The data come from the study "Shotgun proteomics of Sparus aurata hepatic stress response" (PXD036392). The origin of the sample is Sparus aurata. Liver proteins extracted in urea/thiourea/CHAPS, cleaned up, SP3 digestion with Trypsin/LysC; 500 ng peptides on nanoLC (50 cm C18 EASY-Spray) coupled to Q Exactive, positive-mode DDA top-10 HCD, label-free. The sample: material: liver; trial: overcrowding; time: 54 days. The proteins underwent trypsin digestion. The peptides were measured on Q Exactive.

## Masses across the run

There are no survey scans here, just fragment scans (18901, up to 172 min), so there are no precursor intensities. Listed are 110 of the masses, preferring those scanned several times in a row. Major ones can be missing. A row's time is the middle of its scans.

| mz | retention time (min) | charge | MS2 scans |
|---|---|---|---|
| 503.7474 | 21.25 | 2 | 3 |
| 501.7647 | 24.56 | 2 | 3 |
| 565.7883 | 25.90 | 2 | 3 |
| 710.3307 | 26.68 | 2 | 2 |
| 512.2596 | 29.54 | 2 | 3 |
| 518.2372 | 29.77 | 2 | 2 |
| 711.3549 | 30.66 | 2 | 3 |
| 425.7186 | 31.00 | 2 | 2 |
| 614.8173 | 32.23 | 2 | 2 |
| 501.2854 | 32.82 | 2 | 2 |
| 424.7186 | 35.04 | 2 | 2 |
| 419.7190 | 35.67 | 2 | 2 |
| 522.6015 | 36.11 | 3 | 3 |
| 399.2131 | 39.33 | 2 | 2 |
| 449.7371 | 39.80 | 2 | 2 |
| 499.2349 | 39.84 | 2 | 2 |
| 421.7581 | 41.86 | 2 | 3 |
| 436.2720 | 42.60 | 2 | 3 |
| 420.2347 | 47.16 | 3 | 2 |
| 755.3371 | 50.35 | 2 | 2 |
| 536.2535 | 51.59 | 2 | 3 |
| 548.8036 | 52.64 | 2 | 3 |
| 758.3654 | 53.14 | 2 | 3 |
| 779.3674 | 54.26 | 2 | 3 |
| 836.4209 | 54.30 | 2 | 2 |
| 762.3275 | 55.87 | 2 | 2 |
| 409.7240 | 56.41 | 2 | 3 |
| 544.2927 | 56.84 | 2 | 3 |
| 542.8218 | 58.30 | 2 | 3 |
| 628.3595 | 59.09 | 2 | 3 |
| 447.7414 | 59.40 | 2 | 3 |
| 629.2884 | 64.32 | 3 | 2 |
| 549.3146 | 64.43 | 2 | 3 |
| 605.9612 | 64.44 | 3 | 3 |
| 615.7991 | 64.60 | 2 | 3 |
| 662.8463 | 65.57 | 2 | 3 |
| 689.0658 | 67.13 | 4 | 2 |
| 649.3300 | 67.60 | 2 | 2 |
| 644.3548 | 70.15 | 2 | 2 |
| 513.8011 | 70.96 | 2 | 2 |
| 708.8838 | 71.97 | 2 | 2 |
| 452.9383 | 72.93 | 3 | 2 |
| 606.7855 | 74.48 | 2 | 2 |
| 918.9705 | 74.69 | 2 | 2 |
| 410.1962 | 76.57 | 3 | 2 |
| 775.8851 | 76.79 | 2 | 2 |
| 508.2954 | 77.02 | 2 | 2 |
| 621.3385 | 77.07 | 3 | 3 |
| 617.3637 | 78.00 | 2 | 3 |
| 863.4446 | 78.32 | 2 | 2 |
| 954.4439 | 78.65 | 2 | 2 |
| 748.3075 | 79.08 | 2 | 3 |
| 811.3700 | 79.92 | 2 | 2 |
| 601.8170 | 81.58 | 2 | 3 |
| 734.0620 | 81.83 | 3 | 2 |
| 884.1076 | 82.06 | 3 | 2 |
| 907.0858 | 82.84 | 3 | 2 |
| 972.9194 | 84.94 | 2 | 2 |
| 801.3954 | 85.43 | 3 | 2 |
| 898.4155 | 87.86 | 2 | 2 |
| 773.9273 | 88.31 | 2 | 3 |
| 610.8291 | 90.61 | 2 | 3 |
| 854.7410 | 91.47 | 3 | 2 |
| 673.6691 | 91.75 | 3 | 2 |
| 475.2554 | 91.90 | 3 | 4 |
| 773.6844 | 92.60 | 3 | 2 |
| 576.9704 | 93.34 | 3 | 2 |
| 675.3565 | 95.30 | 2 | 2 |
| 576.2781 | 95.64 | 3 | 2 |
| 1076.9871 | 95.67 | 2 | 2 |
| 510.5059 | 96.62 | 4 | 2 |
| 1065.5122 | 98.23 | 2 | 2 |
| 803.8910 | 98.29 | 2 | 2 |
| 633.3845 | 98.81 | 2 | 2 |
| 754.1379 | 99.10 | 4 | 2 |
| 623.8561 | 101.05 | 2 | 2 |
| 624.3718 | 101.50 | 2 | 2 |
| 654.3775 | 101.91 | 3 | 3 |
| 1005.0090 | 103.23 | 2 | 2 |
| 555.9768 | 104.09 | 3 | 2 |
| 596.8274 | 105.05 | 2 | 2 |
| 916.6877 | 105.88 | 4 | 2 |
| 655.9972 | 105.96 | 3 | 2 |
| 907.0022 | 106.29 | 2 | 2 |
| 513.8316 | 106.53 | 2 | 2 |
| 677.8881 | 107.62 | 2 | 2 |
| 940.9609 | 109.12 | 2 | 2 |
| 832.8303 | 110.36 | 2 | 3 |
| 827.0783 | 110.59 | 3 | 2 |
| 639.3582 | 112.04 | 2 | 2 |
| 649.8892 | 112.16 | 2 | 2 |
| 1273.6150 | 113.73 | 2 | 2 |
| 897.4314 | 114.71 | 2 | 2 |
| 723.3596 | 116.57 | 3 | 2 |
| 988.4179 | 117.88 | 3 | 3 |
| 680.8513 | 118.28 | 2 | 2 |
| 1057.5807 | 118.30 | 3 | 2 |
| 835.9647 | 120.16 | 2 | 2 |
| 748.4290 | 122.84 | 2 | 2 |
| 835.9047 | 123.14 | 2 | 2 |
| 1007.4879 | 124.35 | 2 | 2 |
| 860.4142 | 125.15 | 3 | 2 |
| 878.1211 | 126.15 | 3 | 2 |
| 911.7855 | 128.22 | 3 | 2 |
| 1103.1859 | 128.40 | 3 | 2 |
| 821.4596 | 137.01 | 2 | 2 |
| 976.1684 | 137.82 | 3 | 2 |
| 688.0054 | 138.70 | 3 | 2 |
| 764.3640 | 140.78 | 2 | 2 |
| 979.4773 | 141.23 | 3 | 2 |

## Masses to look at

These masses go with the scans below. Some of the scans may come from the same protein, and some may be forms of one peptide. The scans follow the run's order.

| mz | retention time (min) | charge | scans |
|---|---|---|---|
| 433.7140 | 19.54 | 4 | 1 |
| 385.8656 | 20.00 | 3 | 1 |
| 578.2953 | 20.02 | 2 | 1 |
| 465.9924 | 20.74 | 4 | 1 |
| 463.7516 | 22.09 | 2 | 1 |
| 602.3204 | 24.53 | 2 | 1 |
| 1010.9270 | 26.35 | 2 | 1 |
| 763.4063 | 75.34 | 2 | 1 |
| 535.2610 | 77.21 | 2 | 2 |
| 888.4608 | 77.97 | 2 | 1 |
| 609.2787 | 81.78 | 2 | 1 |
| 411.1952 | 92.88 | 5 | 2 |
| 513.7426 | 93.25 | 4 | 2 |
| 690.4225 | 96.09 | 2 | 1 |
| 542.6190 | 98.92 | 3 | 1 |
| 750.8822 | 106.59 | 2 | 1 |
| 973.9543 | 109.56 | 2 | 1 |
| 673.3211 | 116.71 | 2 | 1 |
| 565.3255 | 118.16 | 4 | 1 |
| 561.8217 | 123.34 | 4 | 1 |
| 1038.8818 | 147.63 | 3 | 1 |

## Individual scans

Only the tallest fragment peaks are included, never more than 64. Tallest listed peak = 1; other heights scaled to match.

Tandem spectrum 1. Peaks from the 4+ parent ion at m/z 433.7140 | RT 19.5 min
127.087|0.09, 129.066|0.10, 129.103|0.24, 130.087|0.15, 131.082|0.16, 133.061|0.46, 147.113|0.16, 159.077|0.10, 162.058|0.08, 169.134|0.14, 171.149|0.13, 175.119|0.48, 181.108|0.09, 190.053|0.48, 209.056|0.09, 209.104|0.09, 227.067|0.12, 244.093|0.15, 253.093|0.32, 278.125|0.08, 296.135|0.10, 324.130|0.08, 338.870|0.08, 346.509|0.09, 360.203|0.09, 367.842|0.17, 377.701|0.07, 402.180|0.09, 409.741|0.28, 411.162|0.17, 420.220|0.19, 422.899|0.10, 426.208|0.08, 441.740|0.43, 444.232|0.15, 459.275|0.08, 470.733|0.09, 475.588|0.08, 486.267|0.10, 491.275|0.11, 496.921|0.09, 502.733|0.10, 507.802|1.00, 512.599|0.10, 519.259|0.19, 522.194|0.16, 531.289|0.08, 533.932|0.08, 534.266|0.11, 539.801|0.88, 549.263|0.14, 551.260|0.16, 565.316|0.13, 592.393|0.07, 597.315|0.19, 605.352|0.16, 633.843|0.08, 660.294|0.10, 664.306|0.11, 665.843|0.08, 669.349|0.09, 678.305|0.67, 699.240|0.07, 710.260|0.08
Matched peaks: 175.12 is y1; 227.07 is b2-NH3; 244.09 is b2; 278.13 is internal SAH-H2O; 296.14 is internal SAH; 324.13 is internal AHD; 360.20 is y9³⁺; 409.74 is y7-CH4SO²⁺; 411.16 is internal SAHD; 441.74 is y7²⁺; 444.23 is y11³⁺; 459.28 is y8-CH4SO²⁺; 491.28 is y8²⁺; 496.92 is y13³⁺; 507.80 is y9-CH4SO²⁺; 522.19 is b5-NH3; 531.29 is y9-NH3²⁺; 539.80 is y9²⁺; 565.32 is y10-CH4SO²⁺; 597.32 is y10²⁺; 605.35 is y5-CH4SO; 633.84 is y11-CH4SO²⁺; 665.84 is y11²⁺; 669.35 is y5
Likeliest peptide: DQSAHDPVGRPIM[+15.9949]HR
Assignment confidence: 0.99
Other candidates: none
From: Xanthine dehydrogenase/oxidase (LOC115577014, A0A671YSL1)

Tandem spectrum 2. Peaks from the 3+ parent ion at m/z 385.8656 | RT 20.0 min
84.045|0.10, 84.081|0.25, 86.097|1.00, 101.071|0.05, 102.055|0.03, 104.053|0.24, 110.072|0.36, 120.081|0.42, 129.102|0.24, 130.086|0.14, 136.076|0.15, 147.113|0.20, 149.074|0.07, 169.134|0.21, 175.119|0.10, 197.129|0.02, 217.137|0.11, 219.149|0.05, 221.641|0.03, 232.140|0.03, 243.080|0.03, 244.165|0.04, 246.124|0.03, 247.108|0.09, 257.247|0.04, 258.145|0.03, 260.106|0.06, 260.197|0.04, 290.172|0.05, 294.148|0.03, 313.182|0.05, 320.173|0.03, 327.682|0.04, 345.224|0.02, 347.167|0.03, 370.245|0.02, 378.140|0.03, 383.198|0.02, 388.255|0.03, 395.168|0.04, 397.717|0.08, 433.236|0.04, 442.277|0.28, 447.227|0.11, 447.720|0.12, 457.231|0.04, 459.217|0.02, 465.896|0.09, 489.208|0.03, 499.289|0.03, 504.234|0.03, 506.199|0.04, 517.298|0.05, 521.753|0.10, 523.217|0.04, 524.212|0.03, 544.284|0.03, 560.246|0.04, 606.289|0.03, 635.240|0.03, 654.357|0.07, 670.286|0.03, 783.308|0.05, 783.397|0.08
Matched peaks: 84.05 is imm E-H2O; 84.08 is imm K-NH3; 86.10 is imm L/I; 101.07 is imm Q; 102.06 is imm E; 104.05 is imm M; 110.07 is imm H; 129.10 is y1-H2O; 130.09 is y1-NH3; 147.11 is y1; 217.14 is a2; 260.11 is internal MQ; 260.20 is y2; 327.68 is y5²⁺; 370.25 is y3-H2O; 383.20 is y6-H2O²⁺; 388.26 is y3; 395.17 is internal QEH; 447.23 is y7-H2O²⁺; 447.72 is y7-NH3²⁺; 499.29 is y4-H2O; 517.30 is y4; 521.75 is y8²⁺; 524.21 is internal QEHE; 654.36 is y5; 783.40 is y6
Likeliest peptide: IMQEHEQIK
Assignment confidence: 0.99
Other candidates: none
From: Eukaryotic translation initiation factor 3 subunit A (EIF3A, A0A671XTV4)

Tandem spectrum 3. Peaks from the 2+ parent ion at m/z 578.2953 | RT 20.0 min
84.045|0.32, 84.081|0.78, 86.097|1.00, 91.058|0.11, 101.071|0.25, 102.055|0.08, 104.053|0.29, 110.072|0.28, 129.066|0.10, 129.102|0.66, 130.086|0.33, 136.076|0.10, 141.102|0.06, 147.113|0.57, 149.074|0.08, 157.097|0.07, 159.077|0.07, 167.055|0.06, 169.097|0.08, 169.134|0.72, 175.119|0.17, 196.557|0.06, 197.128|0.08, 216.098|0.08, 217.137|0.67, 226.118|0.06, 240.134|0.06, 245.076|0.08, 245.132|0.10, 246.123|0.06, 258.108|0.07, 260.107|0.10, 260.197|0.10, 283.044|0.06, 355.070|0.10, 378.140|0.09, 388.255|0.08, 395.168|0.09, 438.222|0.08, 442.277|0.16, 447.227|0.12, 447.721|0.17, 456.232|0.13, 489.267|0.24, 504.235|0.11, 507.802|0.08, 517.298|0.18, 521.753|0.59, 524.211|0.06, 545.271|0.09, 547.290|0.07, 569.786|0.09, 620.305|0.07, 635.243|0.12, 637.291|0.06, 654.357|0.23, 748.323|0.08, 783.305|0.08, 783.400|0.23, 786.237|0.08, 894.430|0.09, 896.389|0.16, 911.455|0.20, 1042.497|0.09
The same neutral mass as scan 2, in a different charge state and at about the same time. The peaks in common include scan 2's y1, y2, y3, y4, y5, y6 and y8²⁺.
Matched peaks: 84.05 is imm E-H2O; 84.08 is imm K-NH3; 86.10 is imm L/I; 101.07 is imm Q; 102.06 is imm E; 104.05 is imm M; 110.07 is imm H; 129.10 is y1-H2O; 130.09 is y1-NH3; 147.11 is y1; 217.14 is a2; 245.13 is b2; 258.11 is internal QE; 260.11 is internal MQ; 260.20 is y2; 388.26 is y3; 395.17 is internal QEH; 447.23 is y7-H2O²⁺; 447.72 is y7-NH3²⁺; 456.23 is y7²⁺; 517.30 is y4; 521.75 is y8²⁺; 524.21 is internal QEHE; 569.79 is prec-NH3²⁺; 654.36 is y5; 783.40 is y6; 894.43 is y7-NH3; 896.39 is b7; 911.46 is y7; 1042.50 is y8
Likeliest peptide: IMQEHEQIK
Assignment confidence: 0.99
Other candidates: none
From: Eukaryotic translation initiation factor 3 subunit A (EIF3A, A0A671XTV4)

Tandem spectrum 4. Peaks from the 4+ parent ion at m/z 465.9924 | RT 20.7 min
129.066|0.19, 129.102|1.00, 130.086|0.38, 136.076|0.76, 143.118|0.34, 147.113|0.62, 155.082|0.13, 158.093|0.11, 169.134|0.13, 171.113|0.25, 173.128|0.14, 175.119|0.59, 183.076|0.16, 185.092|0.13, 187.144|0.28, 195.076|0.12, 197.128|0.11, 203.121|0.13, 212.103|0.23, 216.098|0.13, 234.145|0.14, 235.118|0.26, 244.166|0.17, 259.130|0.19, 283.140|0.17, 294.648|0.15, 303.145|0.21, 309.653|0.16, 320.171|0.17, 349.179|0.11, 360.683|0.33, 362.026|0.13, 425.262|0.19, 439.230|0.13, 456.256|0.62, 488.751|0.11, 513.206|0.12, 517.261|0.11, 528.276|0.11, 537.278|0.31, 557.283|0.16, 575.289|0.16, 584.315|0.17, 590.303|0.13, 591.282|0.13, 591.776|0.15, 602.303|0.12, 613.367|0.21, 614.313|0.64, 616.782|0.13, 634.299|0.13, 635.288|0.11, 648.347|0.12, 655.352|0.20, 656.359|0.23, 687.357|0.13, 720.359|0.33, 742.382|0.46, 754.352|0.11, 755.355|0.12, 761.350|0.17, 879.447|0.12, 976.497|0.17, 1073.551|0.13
Matched peaks: 158.09 is y1-NH3; 171.11 is a2; 175.12 is y1; 283.14 is internal PNA; 309.65 is b6²⁺; 439.23 is y4-NH3; 456.26 is y4; 488.75 is y9²⁺; 528.28 is y10-H2O²⁺; 537.28 is y10²⁺; 584.32 is y5; 655.35 is y6; 742.38 is y7; 879.45 is y8; 976.50 is y9; 1073.55 is y10
Likeliest peptide: TPNAPHAVPPHSAQPPSR
Assignment confidence: 0.99
Other candidates: none
From: Afadin, adherens junction formation factor (AFDN, A0A671V424)

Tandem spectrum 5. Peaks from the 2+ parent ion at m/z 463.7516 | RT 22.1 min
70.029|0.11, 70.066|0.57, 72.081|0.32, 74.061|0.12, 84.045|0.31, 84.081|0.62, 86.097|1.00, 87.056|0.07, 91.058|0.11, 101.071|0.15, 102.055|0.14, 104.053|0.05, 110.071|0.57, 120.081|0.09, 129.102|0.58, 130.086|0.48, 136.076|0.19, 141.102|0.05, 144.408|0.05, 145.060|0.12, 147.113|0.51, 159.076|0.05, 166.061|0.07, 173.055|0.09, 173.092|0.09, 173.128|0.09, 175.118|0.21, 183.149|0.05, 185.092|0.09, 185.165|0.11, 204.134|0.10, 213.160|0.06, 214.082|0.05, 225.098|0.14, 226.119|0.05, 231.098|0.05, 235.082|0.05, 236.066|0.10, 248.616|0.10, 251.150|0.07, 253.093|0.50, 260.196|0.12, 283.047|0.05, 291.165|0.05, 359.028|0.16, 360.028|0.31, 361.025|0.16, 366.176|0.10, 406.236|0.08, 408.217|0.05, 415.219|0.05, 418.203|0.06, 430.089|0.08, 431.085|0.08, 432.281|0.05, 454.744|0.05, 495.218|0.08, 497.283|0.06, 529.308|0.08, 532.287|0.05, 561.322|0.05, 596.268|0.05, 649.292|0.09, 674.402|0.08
Matched peaks: 74.06 is imm T; 84.05 is imm E-H2O; 84.08 is imm K-NH3; 86.10 is imm L/I; 102.06 is imm E; 110.07 is imm H; 129.10 is y1-H2O; 130.09 is y1-NH3; 147.11 is y1; 225.10 is a2; 235.08 is b2-H2O; 253.09 is b2; 260.20 is y2; 366.18 is b3; 406.24 is y7²⁺; 415.22 is internal LETA; 432.28 is y4; 454.74 is prec-H2O²⁺; 495.22 is b4; 561.32 is y5; 596.27 is b5; 649.29 is b6-H2O; 674.40 is y6
Likeliest peptide: DHLETAIK
Assignment confidence: 0.99
Other candidates: none
From: Regulator of microtubule dynamics protein 1 (rmdn1, A0A671Z1W6)

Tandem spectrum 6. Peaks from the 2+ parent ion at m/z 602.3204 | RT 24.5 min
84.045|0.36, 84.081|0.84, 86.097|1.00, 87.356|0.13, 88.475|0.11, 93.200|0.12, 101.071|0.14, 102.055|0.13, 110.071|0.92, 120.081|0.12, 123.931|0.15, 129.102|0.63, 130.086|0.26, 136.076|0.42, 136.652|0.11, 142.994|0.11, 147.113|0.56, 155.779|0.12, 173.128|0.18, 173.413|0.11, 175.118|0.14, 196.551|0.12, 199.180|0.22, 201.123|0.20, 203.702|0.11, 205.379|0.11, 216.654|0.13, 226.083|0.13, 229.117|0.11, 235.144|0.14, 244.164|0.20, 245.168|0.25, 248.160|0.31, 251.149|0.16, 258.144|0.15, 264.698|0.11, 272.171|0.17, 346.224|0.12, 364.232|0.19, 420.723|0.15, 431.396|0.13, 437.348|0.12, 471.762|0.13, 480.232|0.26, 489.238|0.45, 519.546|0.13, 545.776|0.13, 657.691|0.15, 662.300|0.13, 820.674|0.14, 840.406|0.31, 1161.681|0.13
Matched peaks: none made
Likeliest peptide: none found

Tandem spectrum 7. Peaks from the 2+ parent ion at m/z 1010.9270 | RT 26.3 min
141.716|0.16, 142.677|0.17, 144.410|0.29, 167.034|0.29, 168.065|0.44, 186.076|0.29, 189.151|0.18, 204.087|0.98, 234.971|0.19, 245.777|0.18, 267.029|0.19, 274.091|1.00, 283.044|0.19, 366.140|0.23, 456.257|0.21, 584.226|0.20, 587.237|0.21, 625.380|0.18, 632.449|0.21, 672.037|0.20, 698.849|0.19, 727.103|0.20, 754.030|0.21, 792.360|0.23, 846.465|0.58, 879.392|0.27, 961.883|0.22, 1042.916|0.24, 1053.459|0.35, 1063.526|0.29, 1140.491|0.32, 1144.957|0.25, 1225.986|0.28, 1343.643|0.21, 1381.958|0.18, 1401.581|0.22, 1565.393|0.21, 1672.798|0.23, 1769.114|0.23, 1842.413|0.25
Matched peaks: 792.36 is y6; 879.39 is y7; 1053.46 is y9; 1140.49 is y10; 1401.58 is y13
Likeliest peptide: VDGSSSSSSSSSSSSWEQSR
Assignment confidence: 0.55
Other candidates: VDGSSSSSSSSSSSWEQSRS (prob. 0.25)

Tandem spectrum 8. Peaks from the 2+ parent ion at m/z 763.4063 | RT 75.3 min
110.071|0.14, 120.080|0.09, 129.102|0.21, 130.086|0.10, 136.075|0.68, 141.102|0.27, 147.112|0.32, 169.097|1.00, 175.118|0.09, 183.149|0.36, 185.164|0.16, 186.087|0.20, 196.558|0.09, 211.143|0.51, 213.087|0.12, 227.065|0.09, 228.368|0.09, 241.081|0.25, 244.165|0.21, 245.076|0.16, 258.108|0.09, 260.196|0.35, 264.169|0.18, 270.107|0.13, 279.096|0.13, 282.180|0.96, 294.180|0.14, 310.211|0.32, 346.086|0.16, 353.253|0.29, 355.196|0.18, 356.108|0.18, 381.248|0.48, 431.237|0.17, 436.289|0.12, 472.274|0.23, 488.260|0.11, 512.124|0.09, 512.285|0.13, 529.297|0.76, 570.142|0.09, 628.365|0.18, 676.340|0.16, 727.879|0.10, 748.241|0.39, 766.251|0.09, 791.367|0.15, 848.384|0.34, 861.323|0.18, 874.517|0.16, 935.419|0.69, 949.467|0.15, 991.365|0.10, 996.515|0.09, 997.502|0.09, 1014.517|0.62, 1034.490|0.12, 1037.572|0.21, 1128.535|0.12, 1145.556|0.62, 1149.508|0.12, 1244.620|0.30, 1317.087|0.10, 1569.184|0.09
Matched peaks: 129.10 is y1-H2O; 130.09 is y1-NH3; 141.10 is a2; 147.11 is y1; 169.10 is b2; 183.15 is internal PL-CO; 211.14 is internal PL; 213.09 is internal PD; 260.20 is y2; 264.17 is b3-H2O; 270.11 is internal GPD; 282.18 is b3; 310.21 is internal PLV; 353.25 is a4; 381.25 is b4; 472.27 is y4; 512.29 is b5; 529.30 is y5; 628.37 is y6; 727.88 is y14²⁺; 996.52 is y10-H2O; 997.50 is b10; 1014.52 is y10; 1128.54 is y11-NH3; 1145.56 is y11; 1244.62 is y12
Likeliest peptide: APLVMGNTNVGPDIK
Assignment confidence: 0.99
Other candidates: none
From: Xanthine dehydrogenase/oxidase (LOC115577014, A0A671YSL1)

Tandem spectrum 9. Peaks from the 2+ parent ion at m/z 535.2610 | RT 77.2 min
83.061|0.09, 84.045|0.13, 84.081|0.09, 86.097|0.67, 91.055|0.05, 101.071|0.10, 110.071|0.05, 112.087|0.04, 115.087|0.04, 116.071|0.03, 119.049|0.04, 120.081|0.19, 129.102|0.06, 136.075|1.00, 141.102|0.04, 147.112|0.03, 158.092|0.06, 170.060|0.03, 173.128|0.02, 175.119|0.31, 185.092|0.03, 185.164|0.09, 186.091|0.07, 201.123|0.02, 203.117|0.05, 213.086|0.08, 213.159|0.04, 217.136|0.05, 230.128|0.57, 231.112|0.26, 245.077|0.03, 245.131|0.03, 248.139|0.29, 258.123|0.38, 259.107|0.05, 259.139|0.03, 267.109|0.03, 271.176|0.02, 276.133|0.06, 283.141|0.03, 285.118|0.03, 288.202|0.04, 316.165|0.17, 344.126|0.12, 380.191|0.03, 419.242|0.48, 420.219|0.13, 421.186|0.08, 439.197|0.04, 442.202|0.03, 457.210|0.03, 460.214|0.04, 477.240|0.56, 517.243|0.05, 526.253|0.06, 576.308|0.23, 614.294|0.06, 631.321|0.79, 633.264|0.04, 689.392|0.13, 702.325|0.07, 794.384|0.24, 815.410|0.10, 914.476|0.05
Matched peaks: 84.05 is imm Q-NH3; 86.10 is imm L/I; 101.07 is a1; 112.09 is imm R-NH3; 120.08 is imm F; 136.08 is imm Y; 158.09 is y1-NH3; 175.12 is y1; 185.09 is internal PD-CO; 213.09 is internal PD; 217.14 is internal MI-CO; 245.13 is internal MI; 248.14 is a2; 258.12 is b2-H2O; 259.11 is b2-NH3; 271.18 is y2-NH3; 276.13 is b2; 288.20 is y2; 316.17 is y5²⁺; 344.13 is internal PDM; 419.24 is y3; 421.19 is b3-H2O; 439.20 is b3; 457.21 is internal PDMI; 517.24 is y4-NH3; 526.25 is prec-H2O²⁺; 614.29 is y5-NH3; 631.32 is y5; 633.26 is b5-H2O; 794.38 is y6
Likeliest peptide: QFYPDMIR
Assignment confidence: 0.99
Other candidates: none
From: Methanethiol oxidase (SELENBP1, A0A671U4Y0)

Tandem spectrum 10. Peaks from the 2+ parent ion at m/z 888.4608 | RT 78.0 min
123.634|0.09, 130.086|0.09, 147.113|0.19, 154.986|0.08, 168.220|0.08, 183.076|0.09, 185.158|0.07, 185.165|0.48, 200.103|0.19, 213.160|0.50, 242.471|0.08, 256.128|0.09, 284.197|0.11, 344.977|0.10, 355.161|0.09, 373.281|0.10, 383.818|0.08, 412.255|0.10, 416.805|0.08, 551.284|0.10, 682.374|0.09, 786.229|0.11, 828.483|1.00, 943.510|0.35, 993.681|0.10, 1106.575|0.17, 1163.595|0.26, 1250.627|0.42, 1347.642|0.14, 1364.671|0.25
Matched peaks: 130.09 is y1-NH3; 147.11 is y1; 185.17 is a2; 200.10 is internal AQ; 213.16 is b2; 284.20 is b3; 355.16 is internal PQE; 373.28 is y3; 412.26 is b4; 682.37 is internal PQETLL; 828.48 is y7; 943.51 is y8; 1106.58 is y9; 1163.60 is y10; 1250.63 is y11; 1347.64 is y12-NH3; 1364.67 is y12
Likeliest peptide: VLAQNSGYDPQETLLK
Assignment confidence: 0.99
Other candidates: none
From: Chaperonin containing TCP1, subunit 6A (zeta 1) (CCT6B, A0A671X5C7)

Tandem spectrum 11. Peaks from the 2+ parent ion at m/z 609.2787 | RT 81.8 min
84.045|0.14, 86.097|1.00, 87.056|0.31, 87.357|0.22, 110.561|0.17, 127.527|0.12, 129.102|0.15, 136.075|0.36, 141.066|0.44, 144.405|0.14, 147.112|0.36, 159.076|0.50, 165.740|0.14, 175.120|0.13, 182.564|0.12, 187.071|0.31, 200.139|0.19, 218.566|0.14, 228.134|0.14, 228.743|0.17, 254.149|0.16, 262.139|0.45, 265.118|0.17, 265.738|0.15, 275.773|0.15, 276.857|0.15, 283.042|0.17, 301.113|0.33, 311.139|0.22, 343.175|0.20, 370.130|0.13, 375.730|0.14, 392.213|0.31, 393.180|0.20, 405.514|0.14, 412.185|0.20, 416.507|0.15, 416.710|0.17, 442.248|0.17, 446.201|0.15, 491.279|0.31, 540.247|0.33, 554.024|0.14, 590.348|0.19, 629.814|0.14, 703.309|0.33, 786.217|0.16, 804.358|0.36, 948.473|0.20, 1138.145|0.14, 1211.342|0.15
Matched peaks: 84.05 is imm E-H2O; 86.10 is imm L/I; 87.06 is imm N; 129.10 is y1-H2O; 136.08 is imm Y; 147.11 is y1; 159.08 is a2; 187.07 is b2; 262.14 is y2; 301.11 is b3; 393.18 is y3; 412.19 is internal TYF; 540.25 is y4; 703.31 is y5; 804.36 is y6
Likeliest peptide: GENLTYFMDK
Assignment confidence: 0.99
Other candidates: none
From: Zgc:64106 (zgc:64106, A0A671U413)

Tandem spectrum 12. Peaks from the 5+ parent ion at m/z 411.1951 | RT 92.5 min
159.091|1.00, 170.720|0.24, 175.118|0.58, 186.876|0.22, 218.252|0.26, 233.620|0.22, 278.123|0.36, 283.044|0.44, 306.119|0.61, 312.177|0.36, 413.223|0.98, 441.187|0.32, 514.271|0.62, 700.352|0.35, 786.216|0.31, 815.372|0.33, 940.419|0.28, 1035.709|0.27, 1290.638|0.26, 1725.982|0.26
Matched peaks: 159.09 is imm W; 175.12 is y1; 306.12 is b3-H2O; 312.18 is y2; 413.22 is y3; 514.27 is y4; 700.35 is y5; 815.37 is b8
Likeliest peptide: EGHYGSALHVWDWTTHR
Assignment confidence: 0.90
Other candidates: none
From: Methanethiol oxidase (SELENBP1, A0A671U4Y0)

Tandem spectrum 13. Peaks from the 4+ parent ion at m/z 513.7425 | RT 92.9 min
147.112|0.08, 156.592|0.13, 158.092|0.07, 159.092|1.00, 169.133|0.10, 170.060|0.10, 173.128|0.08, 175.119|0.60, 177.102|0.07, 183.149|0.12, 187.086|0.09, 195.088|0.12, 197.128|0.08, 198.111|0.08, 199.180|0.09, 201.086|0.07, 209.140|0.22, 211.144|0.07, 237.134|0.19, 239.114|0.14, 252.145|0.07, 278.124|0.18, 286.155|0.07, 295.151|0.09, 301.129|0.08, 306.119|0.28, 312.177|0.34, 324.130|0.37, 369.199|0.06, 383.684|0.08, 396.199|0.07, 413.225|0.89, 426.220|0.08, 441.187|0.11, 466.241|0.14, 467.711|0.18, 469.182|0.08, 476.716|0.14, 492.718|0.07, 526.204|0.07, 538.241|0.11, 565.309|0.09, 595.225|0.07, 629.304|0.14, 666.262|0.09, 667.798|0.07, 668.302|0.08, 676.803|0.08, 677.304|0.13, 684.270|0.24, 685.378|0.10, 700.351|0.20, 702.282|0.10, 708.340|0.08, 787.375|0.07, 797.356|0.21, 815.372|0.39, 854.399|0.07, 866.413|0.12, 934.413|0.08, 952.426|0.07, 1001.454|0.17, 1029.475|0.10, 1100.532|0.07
The same neutral mass as scan 12, at another charge and at about the same time. The peaks in common include scan 12's b8, y1, y2, y3 and y5.
Matched peaks: 156.59 is y2²⁺; 158.09 is y1-NH3; 159.09 is imm W; 175.12 is y1; 195.09 is internal GH; 198.11 is y3-H2O²⁺; 209.14 is internal HV-CO; 237.13 is internal HV; 239.11 is internal TH; 286.16 is internal VW; 295.15 is y2-NH3; 301.13 is internal HY; 306.12 is b3-H2O; 312.18 is y2; 324.13 is b3; 396.20 is y3-NH3; 413.23 is y3; 467.71 is b9-H2O²⁺; 469.18 is b4-H2O; 476.72 is b9²⁺; 492.72 is y7-NH3²⁺; 526.20 is b5-H2O; 538.24 is internal HVWD; 667.80 is b12-H2O²⁺; 668.30 is b12-H2O²⁺+i; 676.80 is b12²⁺; 677.30 is b12²⁺+i; 684.27 is b7-H2O; 700.35 is y5; 702.28 is b7; 787.38 is a8; 797.36 is b8-H2O; 815.37 is b8; 934.41 is b9-H2O; 952.43 is b9; 1001.45 is y7; 1100.53 is y8
Likeliest peptide: EGHYGSALHVWDWTTHR
Assignment confidence: 0.99
Other candidates: none
From: Methanethiol oxidase (SELENBP1, A0A671U4Y0)

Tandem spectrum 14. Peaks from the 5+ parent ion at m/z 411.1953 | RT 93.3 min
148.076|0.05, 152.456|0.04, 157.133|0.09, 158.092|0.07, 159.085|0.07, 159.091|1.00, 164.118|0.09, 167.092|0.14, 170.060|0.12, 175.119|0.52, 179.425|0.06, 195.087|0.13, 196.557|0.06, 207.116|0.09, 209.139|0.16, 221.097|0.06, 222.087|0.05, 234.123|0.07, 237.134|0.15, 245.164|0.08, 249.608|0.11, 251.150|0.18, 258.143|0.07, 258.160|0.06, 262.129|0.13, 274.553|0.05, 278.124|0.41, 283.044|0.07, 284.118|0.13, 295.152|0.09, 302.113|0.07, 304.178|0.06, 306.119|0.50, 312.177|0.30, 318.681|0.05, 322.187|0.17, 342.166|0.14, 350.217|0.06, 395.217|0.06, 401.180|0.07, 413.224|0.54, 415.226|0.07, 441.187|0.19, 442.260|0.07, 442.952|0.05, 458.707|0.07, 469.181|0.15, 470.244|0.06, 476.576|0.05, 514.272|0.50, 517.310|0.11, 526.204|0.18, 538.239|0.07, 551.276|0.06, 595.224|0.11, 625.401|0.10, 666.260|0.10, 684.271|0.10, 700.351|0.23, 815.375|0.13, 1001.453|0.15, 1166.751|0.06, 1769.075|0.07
The same neutral mass as scan 13, at another charge and at about the same time. Recurring here: that scan's b8, y1, y2, y3, y5 and y7.
Matched peaks: 158.09 is y1-NH3; 159.09 is imm W; 167.09 is internal GH-CO; 175.12 is y1; 195.09 is internal GH; 207.12 is y3²⁺; 209.14 is internal HV-CO; 234.12 is y5³⁺; 237.13 is internal HV; 251.15 is internal LH; 295.15 is y2-NH3; 302.11 is internal WD; 306.12 is b3-H2O; 312.18 is y2; 322.19 is internal ALH; 342.17 is y5-NH3²⁺; 350.22 is internal LHV; 395.22 is y3-H2O; 401.18 is internal VWD; 413.22 is y3; 469.18 is b4-H2O; 514.27 is y4; 526.20 is b5-H2O; 538.24 is internal HVWD; 684.27 is b7-H2O; 700.35 is y5; 815.38 is b8; 1001.45 is y7
Likeliest peptide: EGHYGSALHVWDWTTHR
Assignment confidence: 0.90
Other candidates: none
From: Methanethiol oxidase (SELENBP1, A0A671U4Y0)

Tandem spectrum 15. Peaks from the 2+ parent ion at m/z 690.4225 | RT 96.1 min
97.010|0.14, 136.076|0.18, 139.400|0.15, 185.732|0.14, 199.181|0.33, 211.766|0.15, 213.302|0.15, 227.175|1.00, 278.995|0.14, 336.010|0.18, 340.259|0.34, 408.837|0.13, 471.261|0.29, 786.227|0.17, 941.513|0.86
Matched peaks: 199.18 is a2; 227.18 is b2; 340.26 is b3; 471.26 is y9²⁺; 941.51 is y9
Likeliest peptide: ILLVPGSGQIINR
Assignment confidence: 0.90
Other candidates: none
From: ATP-binding cassette sub-family D member 3 (ABCD3, A0A671Y0Z1)

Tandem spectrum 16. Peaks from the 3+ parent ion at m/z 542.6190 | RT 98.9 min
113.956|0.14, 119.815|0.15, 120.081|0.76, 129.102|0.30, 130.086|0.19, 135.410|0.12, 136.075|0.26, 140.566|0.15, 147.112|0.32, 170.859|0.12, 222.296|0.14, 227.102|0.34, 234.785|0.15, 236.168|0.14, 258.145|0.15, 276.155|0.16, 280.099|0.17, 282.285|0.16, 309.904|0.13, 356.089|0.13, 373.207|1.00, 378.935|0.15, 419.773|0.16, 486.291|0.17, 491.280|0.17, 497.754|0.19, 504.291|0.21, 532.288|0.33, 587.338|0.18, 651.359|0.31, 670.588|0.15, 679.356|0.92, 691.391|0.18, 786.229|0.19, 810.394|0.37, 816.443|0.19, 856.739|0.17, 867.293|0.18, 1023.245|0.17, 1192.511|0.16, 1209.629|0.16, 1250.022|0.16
Matched peaks: 120.08 is imm F; 129.10 is y1-H2O; 130.09 is y1-NH3; 147.11 is y1; 227.10 is internal PE; 258.15 is y2-H2O; 276.16 is y2; 373.21 is y3; 486.29 is y4; 504.29 is a4; 532.29 is b4; 587.34 is y5; 651.36 is a5; 679.36 is b5; 810.39 is b6; 816.44 is y7
Likeliest peptide: DRFLFMTQTLPEK
Assignment confidence: 0.99
Other candidates: none
From: a variant or close relative of Carboxylesterase type B domain-containing protein (A0A671U713)

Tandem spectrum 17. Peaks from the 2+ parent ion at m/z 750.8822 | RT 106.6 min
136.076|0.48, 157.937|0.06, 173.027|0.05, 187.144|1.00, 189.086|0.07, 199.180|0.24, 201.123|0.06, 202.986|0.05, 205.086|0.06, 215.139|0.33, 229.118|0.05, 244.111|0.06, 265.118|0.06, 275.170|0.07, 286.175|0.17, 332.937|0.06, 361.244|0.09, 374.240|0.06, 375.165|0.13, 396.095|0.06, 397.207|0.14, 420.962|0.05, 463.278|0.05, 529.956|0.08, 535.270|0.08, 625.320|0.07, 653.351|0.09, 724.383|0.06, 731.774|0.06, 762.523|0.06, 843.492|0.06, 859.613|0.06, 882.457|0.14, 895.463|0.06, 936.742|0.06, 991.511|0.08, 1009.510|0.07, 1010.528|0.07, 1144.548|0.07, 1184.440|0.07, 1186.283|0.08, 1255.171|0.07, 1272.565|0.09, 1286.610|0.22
Matched peaks: 136.08 is imm Y; 187.14 is a2; 201.12 is internal DI-CO; 215.14 is b2; 229.12 is internal DI; 286.18 is b3; 397.21 is y3; 625.32 is y5; 724.38 is y6; 882.46 is y8; 1144.55 is y10; 1286.61 is y12
Likeliest peptide: TIAADFSAVDIYSK
Assignment confidence: 0.99
Other candidates: none
From: Hydroxysteroid (17-beta) dehydrogenase 12b (hsd17b12b, A0A671Y4W9)

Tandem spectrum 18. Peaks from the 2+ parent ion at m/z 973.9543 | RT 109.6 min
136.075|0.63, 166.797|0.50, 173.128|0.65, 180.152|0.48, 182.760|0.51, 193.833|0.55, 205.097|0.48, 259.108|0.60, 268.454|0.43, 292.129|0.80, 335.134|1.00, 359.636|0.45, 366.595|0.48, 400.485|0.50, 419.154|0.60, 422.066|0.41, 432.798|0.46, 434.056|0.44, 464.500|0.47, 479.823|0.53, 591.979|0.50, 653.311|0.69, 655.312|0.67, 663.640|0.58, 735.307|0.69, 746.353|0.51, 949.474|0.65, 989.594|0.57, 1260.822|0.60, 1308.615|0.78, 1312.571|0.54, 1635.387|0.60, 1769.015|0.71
Matched peaks: 136.08 is imm Y; 292.13 is y3-H2O; 335.13 is b3; 746.35 is b13-NH3²⁺; 949.47 is b8; 1308.62 is b11
Likeliest peptide: GNYEFKPITEETVEFGS
Assignment confidence: 0.60
Other candidates: none
From: ATP-binding cassette sub-family D member 3 (ABCD3, A0A671Y0Z1), if the peptide is right

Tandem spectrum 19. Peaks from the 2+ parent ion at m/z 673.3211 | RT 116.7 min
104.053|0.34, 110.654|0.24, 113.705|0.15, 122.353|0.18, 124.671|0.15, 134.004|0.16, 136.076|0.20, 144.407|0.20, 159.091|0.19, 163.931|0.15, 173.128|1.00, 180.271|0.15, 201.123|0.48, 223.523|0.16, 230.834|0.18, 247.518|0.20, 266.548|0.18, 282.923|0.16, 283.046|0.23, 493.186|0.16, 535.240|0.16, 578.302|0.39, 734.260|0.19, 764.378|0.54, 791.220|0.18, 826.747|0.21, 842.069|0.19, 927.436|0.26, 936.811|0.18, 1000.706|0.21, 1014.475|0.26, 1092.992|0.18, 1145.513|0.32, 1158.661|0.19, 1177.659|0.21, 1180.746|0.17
Matched peaks: 104.05 is imm M; 136.08 is imm Y; 159.09 is imm W; 173.13 is a2; 201.12 is b2; 578.30 is y5; 764.38 is y6; 927.44 is y7; 1014.48 is y8; 1145.51 is y9
Likeliest peptide: TVMSYWANFAR
Assignment confidence: 0.99
Other candidates: none
From: Carboxylesterase type B domain-containing protein (A0A671U713)

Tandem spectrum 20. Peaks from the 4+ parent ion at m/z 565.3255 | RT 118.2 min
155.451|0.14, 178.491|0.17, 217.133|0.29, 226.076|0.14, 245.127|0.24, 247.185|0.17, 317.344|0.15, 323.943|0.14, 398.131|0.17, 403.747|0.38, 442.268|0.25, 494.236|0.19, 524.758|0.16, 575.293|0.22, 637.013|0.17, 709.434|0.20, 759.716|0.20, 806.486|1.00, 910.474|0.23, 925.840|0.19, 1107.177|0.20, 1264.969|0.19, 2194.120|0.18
Matched peaks: 217.13 is internal PF-CO; 245.13 is internal PF; 403.75 is y8²⁺; 494.24 is b5; 575.29 is b6-H2O; 709.43 is y7; 806.49 is y8; 910.47 is b9
Likeliest peptide: EAGVHVFLGVPFAKPPVGPALR
Assignment confidence: 0.60
Other candidates: none
From: a variant or close relative of Carboxylesterase type B domain-containing protein (A0A671U713), if the peptide is right

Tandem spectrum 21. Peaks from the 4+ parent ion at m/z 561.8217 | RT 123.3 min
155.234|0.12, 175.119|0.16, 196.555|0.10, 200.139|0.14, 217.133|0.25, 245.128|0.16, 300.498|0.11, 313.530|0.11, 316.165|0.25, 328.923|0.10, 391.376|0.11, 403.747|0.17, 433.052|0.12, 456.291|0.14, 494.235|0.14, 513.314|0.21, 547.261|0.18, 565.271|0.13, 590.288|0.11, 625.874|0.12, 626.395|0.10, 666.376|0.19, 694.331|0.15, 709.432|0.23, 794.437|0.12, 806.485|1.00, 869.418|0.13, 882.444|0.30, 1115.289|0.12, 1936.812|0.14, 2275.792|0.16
Matched peaks: 175.12 is y1; 200.14 is internal AK; 217.13 is internal PF-CO; 245.13 is internal PF; 316.17 is internal PFA; 403.75 is y8²⁺; 456.29 is y4; 494.24 is b5; 513.31 is y5; 547.26 is b6-H2O; 565.27 is b6; 694.33 is b7-H2O; 709.43 is y7; 806.49 is y8; 882.44 is b9
Likeliest peptide: EAGVHAFLGIPFAKPPVGPALR
Assignment confidence: 0.90
Other candidates: none
From: a variant or close relative of Carboxylesterase type B domain-containing protein (A0A671U713)

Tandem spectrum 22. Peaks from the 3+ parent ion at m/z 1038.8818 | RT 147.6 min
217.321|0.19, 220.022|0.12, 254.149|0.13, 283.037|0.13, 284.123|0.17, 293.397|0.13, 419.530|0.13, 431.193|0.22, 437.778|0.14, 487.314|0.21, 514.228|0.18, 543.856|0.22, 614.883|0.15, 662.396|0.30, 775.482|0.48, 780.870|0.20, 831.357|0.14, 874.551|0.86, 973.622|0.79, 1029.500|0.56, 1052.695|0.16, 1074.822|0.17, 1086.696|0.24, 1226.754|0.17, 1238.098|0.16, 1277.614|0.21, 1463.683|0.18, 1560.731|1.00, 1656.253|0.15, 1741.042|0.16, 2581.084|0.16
Matched peaks: 284.12 is internal PAD; 431.19 is internal FPAD; 437.78 is b8²⁺; 487.31 is b9²⁺; 543.86 is b10²⁺; 662.40 is b6; 775.48 is b7; 780.87 is y14²⁺; 874.55 is b8; 973.62 is b9; 1029.50 is y9; 1086.70 is b10; 1226.75 is b12-H2O; 1277.61 is y11; 1463.68 is y13; 1560.73 is y14
Likeliest peptide: ILAHNLIVVIASYFPADFTPEAHVSFDK
Assignment confidence: 0.90
Other candidates: none
From: Alpha-1 globin (LOC115576217, Q19LH3)

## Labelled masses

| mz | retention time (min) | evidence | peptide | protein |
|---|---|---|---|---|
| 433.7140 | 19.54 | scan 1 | DQSAHDPVGRPIM[+15.9949]HR | Xanthine dehydrogenase/oxidase (A0A671YSL1) |
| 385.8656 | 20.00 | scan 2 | IMQEHEQIK | EIF3A |
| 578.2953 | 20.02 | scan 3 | IMQEHEQIK | EIF3A |
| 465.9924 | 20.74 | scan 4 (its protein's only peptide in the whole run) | TPNAPHAVPPHSAQPPSR | AFDN (rests on one peptide) |
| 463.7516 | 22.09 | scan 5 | DHLETAIK | rmdn1 |
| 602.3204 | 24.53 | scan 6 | not assigned | - |
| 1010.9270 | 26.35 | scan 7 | VDGSSSSSSSSSSSSWEQSR (uncertain) | - |
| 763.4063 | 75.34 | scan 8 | APLVMGNTNVGPDIK | Xanthine dehydrogenase/oxidase (A0A671YSL1) |
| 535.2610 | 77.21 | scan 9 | QFYPDMIR | SELENBP1 |
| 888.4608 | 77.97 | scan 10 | VLAQNSGYDPQETLLK | CCT6B |
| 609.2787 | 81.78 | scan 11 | GENLTYFMDK | Zgc:64106 (A0A671U413) |
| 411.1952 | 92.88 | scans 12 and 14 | EGHYGSALHVWDWTTHR | SELENBP1 |
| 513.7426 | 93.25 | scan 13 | EGHYGSALHVWDWTTHR | SELENBP1 |
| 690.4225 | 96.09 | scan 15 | ILLVPGSGQIINR | ABCD3 |
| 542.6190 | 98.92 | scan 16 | DRFLFMTQTLPEK | a variant or close relative of Carboxylesterase type B domain-containing protein (A0A671U713) |
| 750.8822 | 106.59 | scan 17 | TIAADFSAVDIYSK | hsd17b12b |
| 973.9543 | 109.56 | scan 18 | GNYEFKPITEETVEFGS (uncertain) | ABCD3, if the peptide is right |
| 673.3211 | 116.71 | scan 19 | TVMSYWANFAR | Carboxylesterase type B domain-containing protein (A0A671U713) |
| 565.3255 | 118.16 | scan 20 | EAGVHVFLGVPFAKPPVGPALR (uncertain) | a variant or close relative of Carboxylesterase type B domain-containing protein (A0A671U713), if the peptide is right |
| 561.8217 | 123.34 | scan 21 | EAGVHAFLGIPFAKPPVGPALR | a variant or close relative of Carboxylesterase type B domain-containing protein (A0A671U713) |
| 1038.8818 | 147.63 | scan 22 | ILAHNLIVVIASYFPADFTPEAHVSFDK | Alpha-1 globin (Q19LH3) |

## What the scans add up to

- Scans 1 and 8: 2 peptides of Xanthine dehydrogenase/oxidase (LOC115577014, A0A671YSL1). These scans cover residues 251-265 and 557-571 of its 1330 residues.
- Scans 9, 12, 13 and 14: 2 peptides of Methanethiol oxidase (SELENBP1, A0A671U4Y0). These scans cover residues 221-237 and 400-407 of its 460 residues.
- Scans 16, 19 and 21: 3 peptides of Carboxylesterase type B domain-containing protein (A0A671U713) or of its close relatives. Scan 20 may belong here too.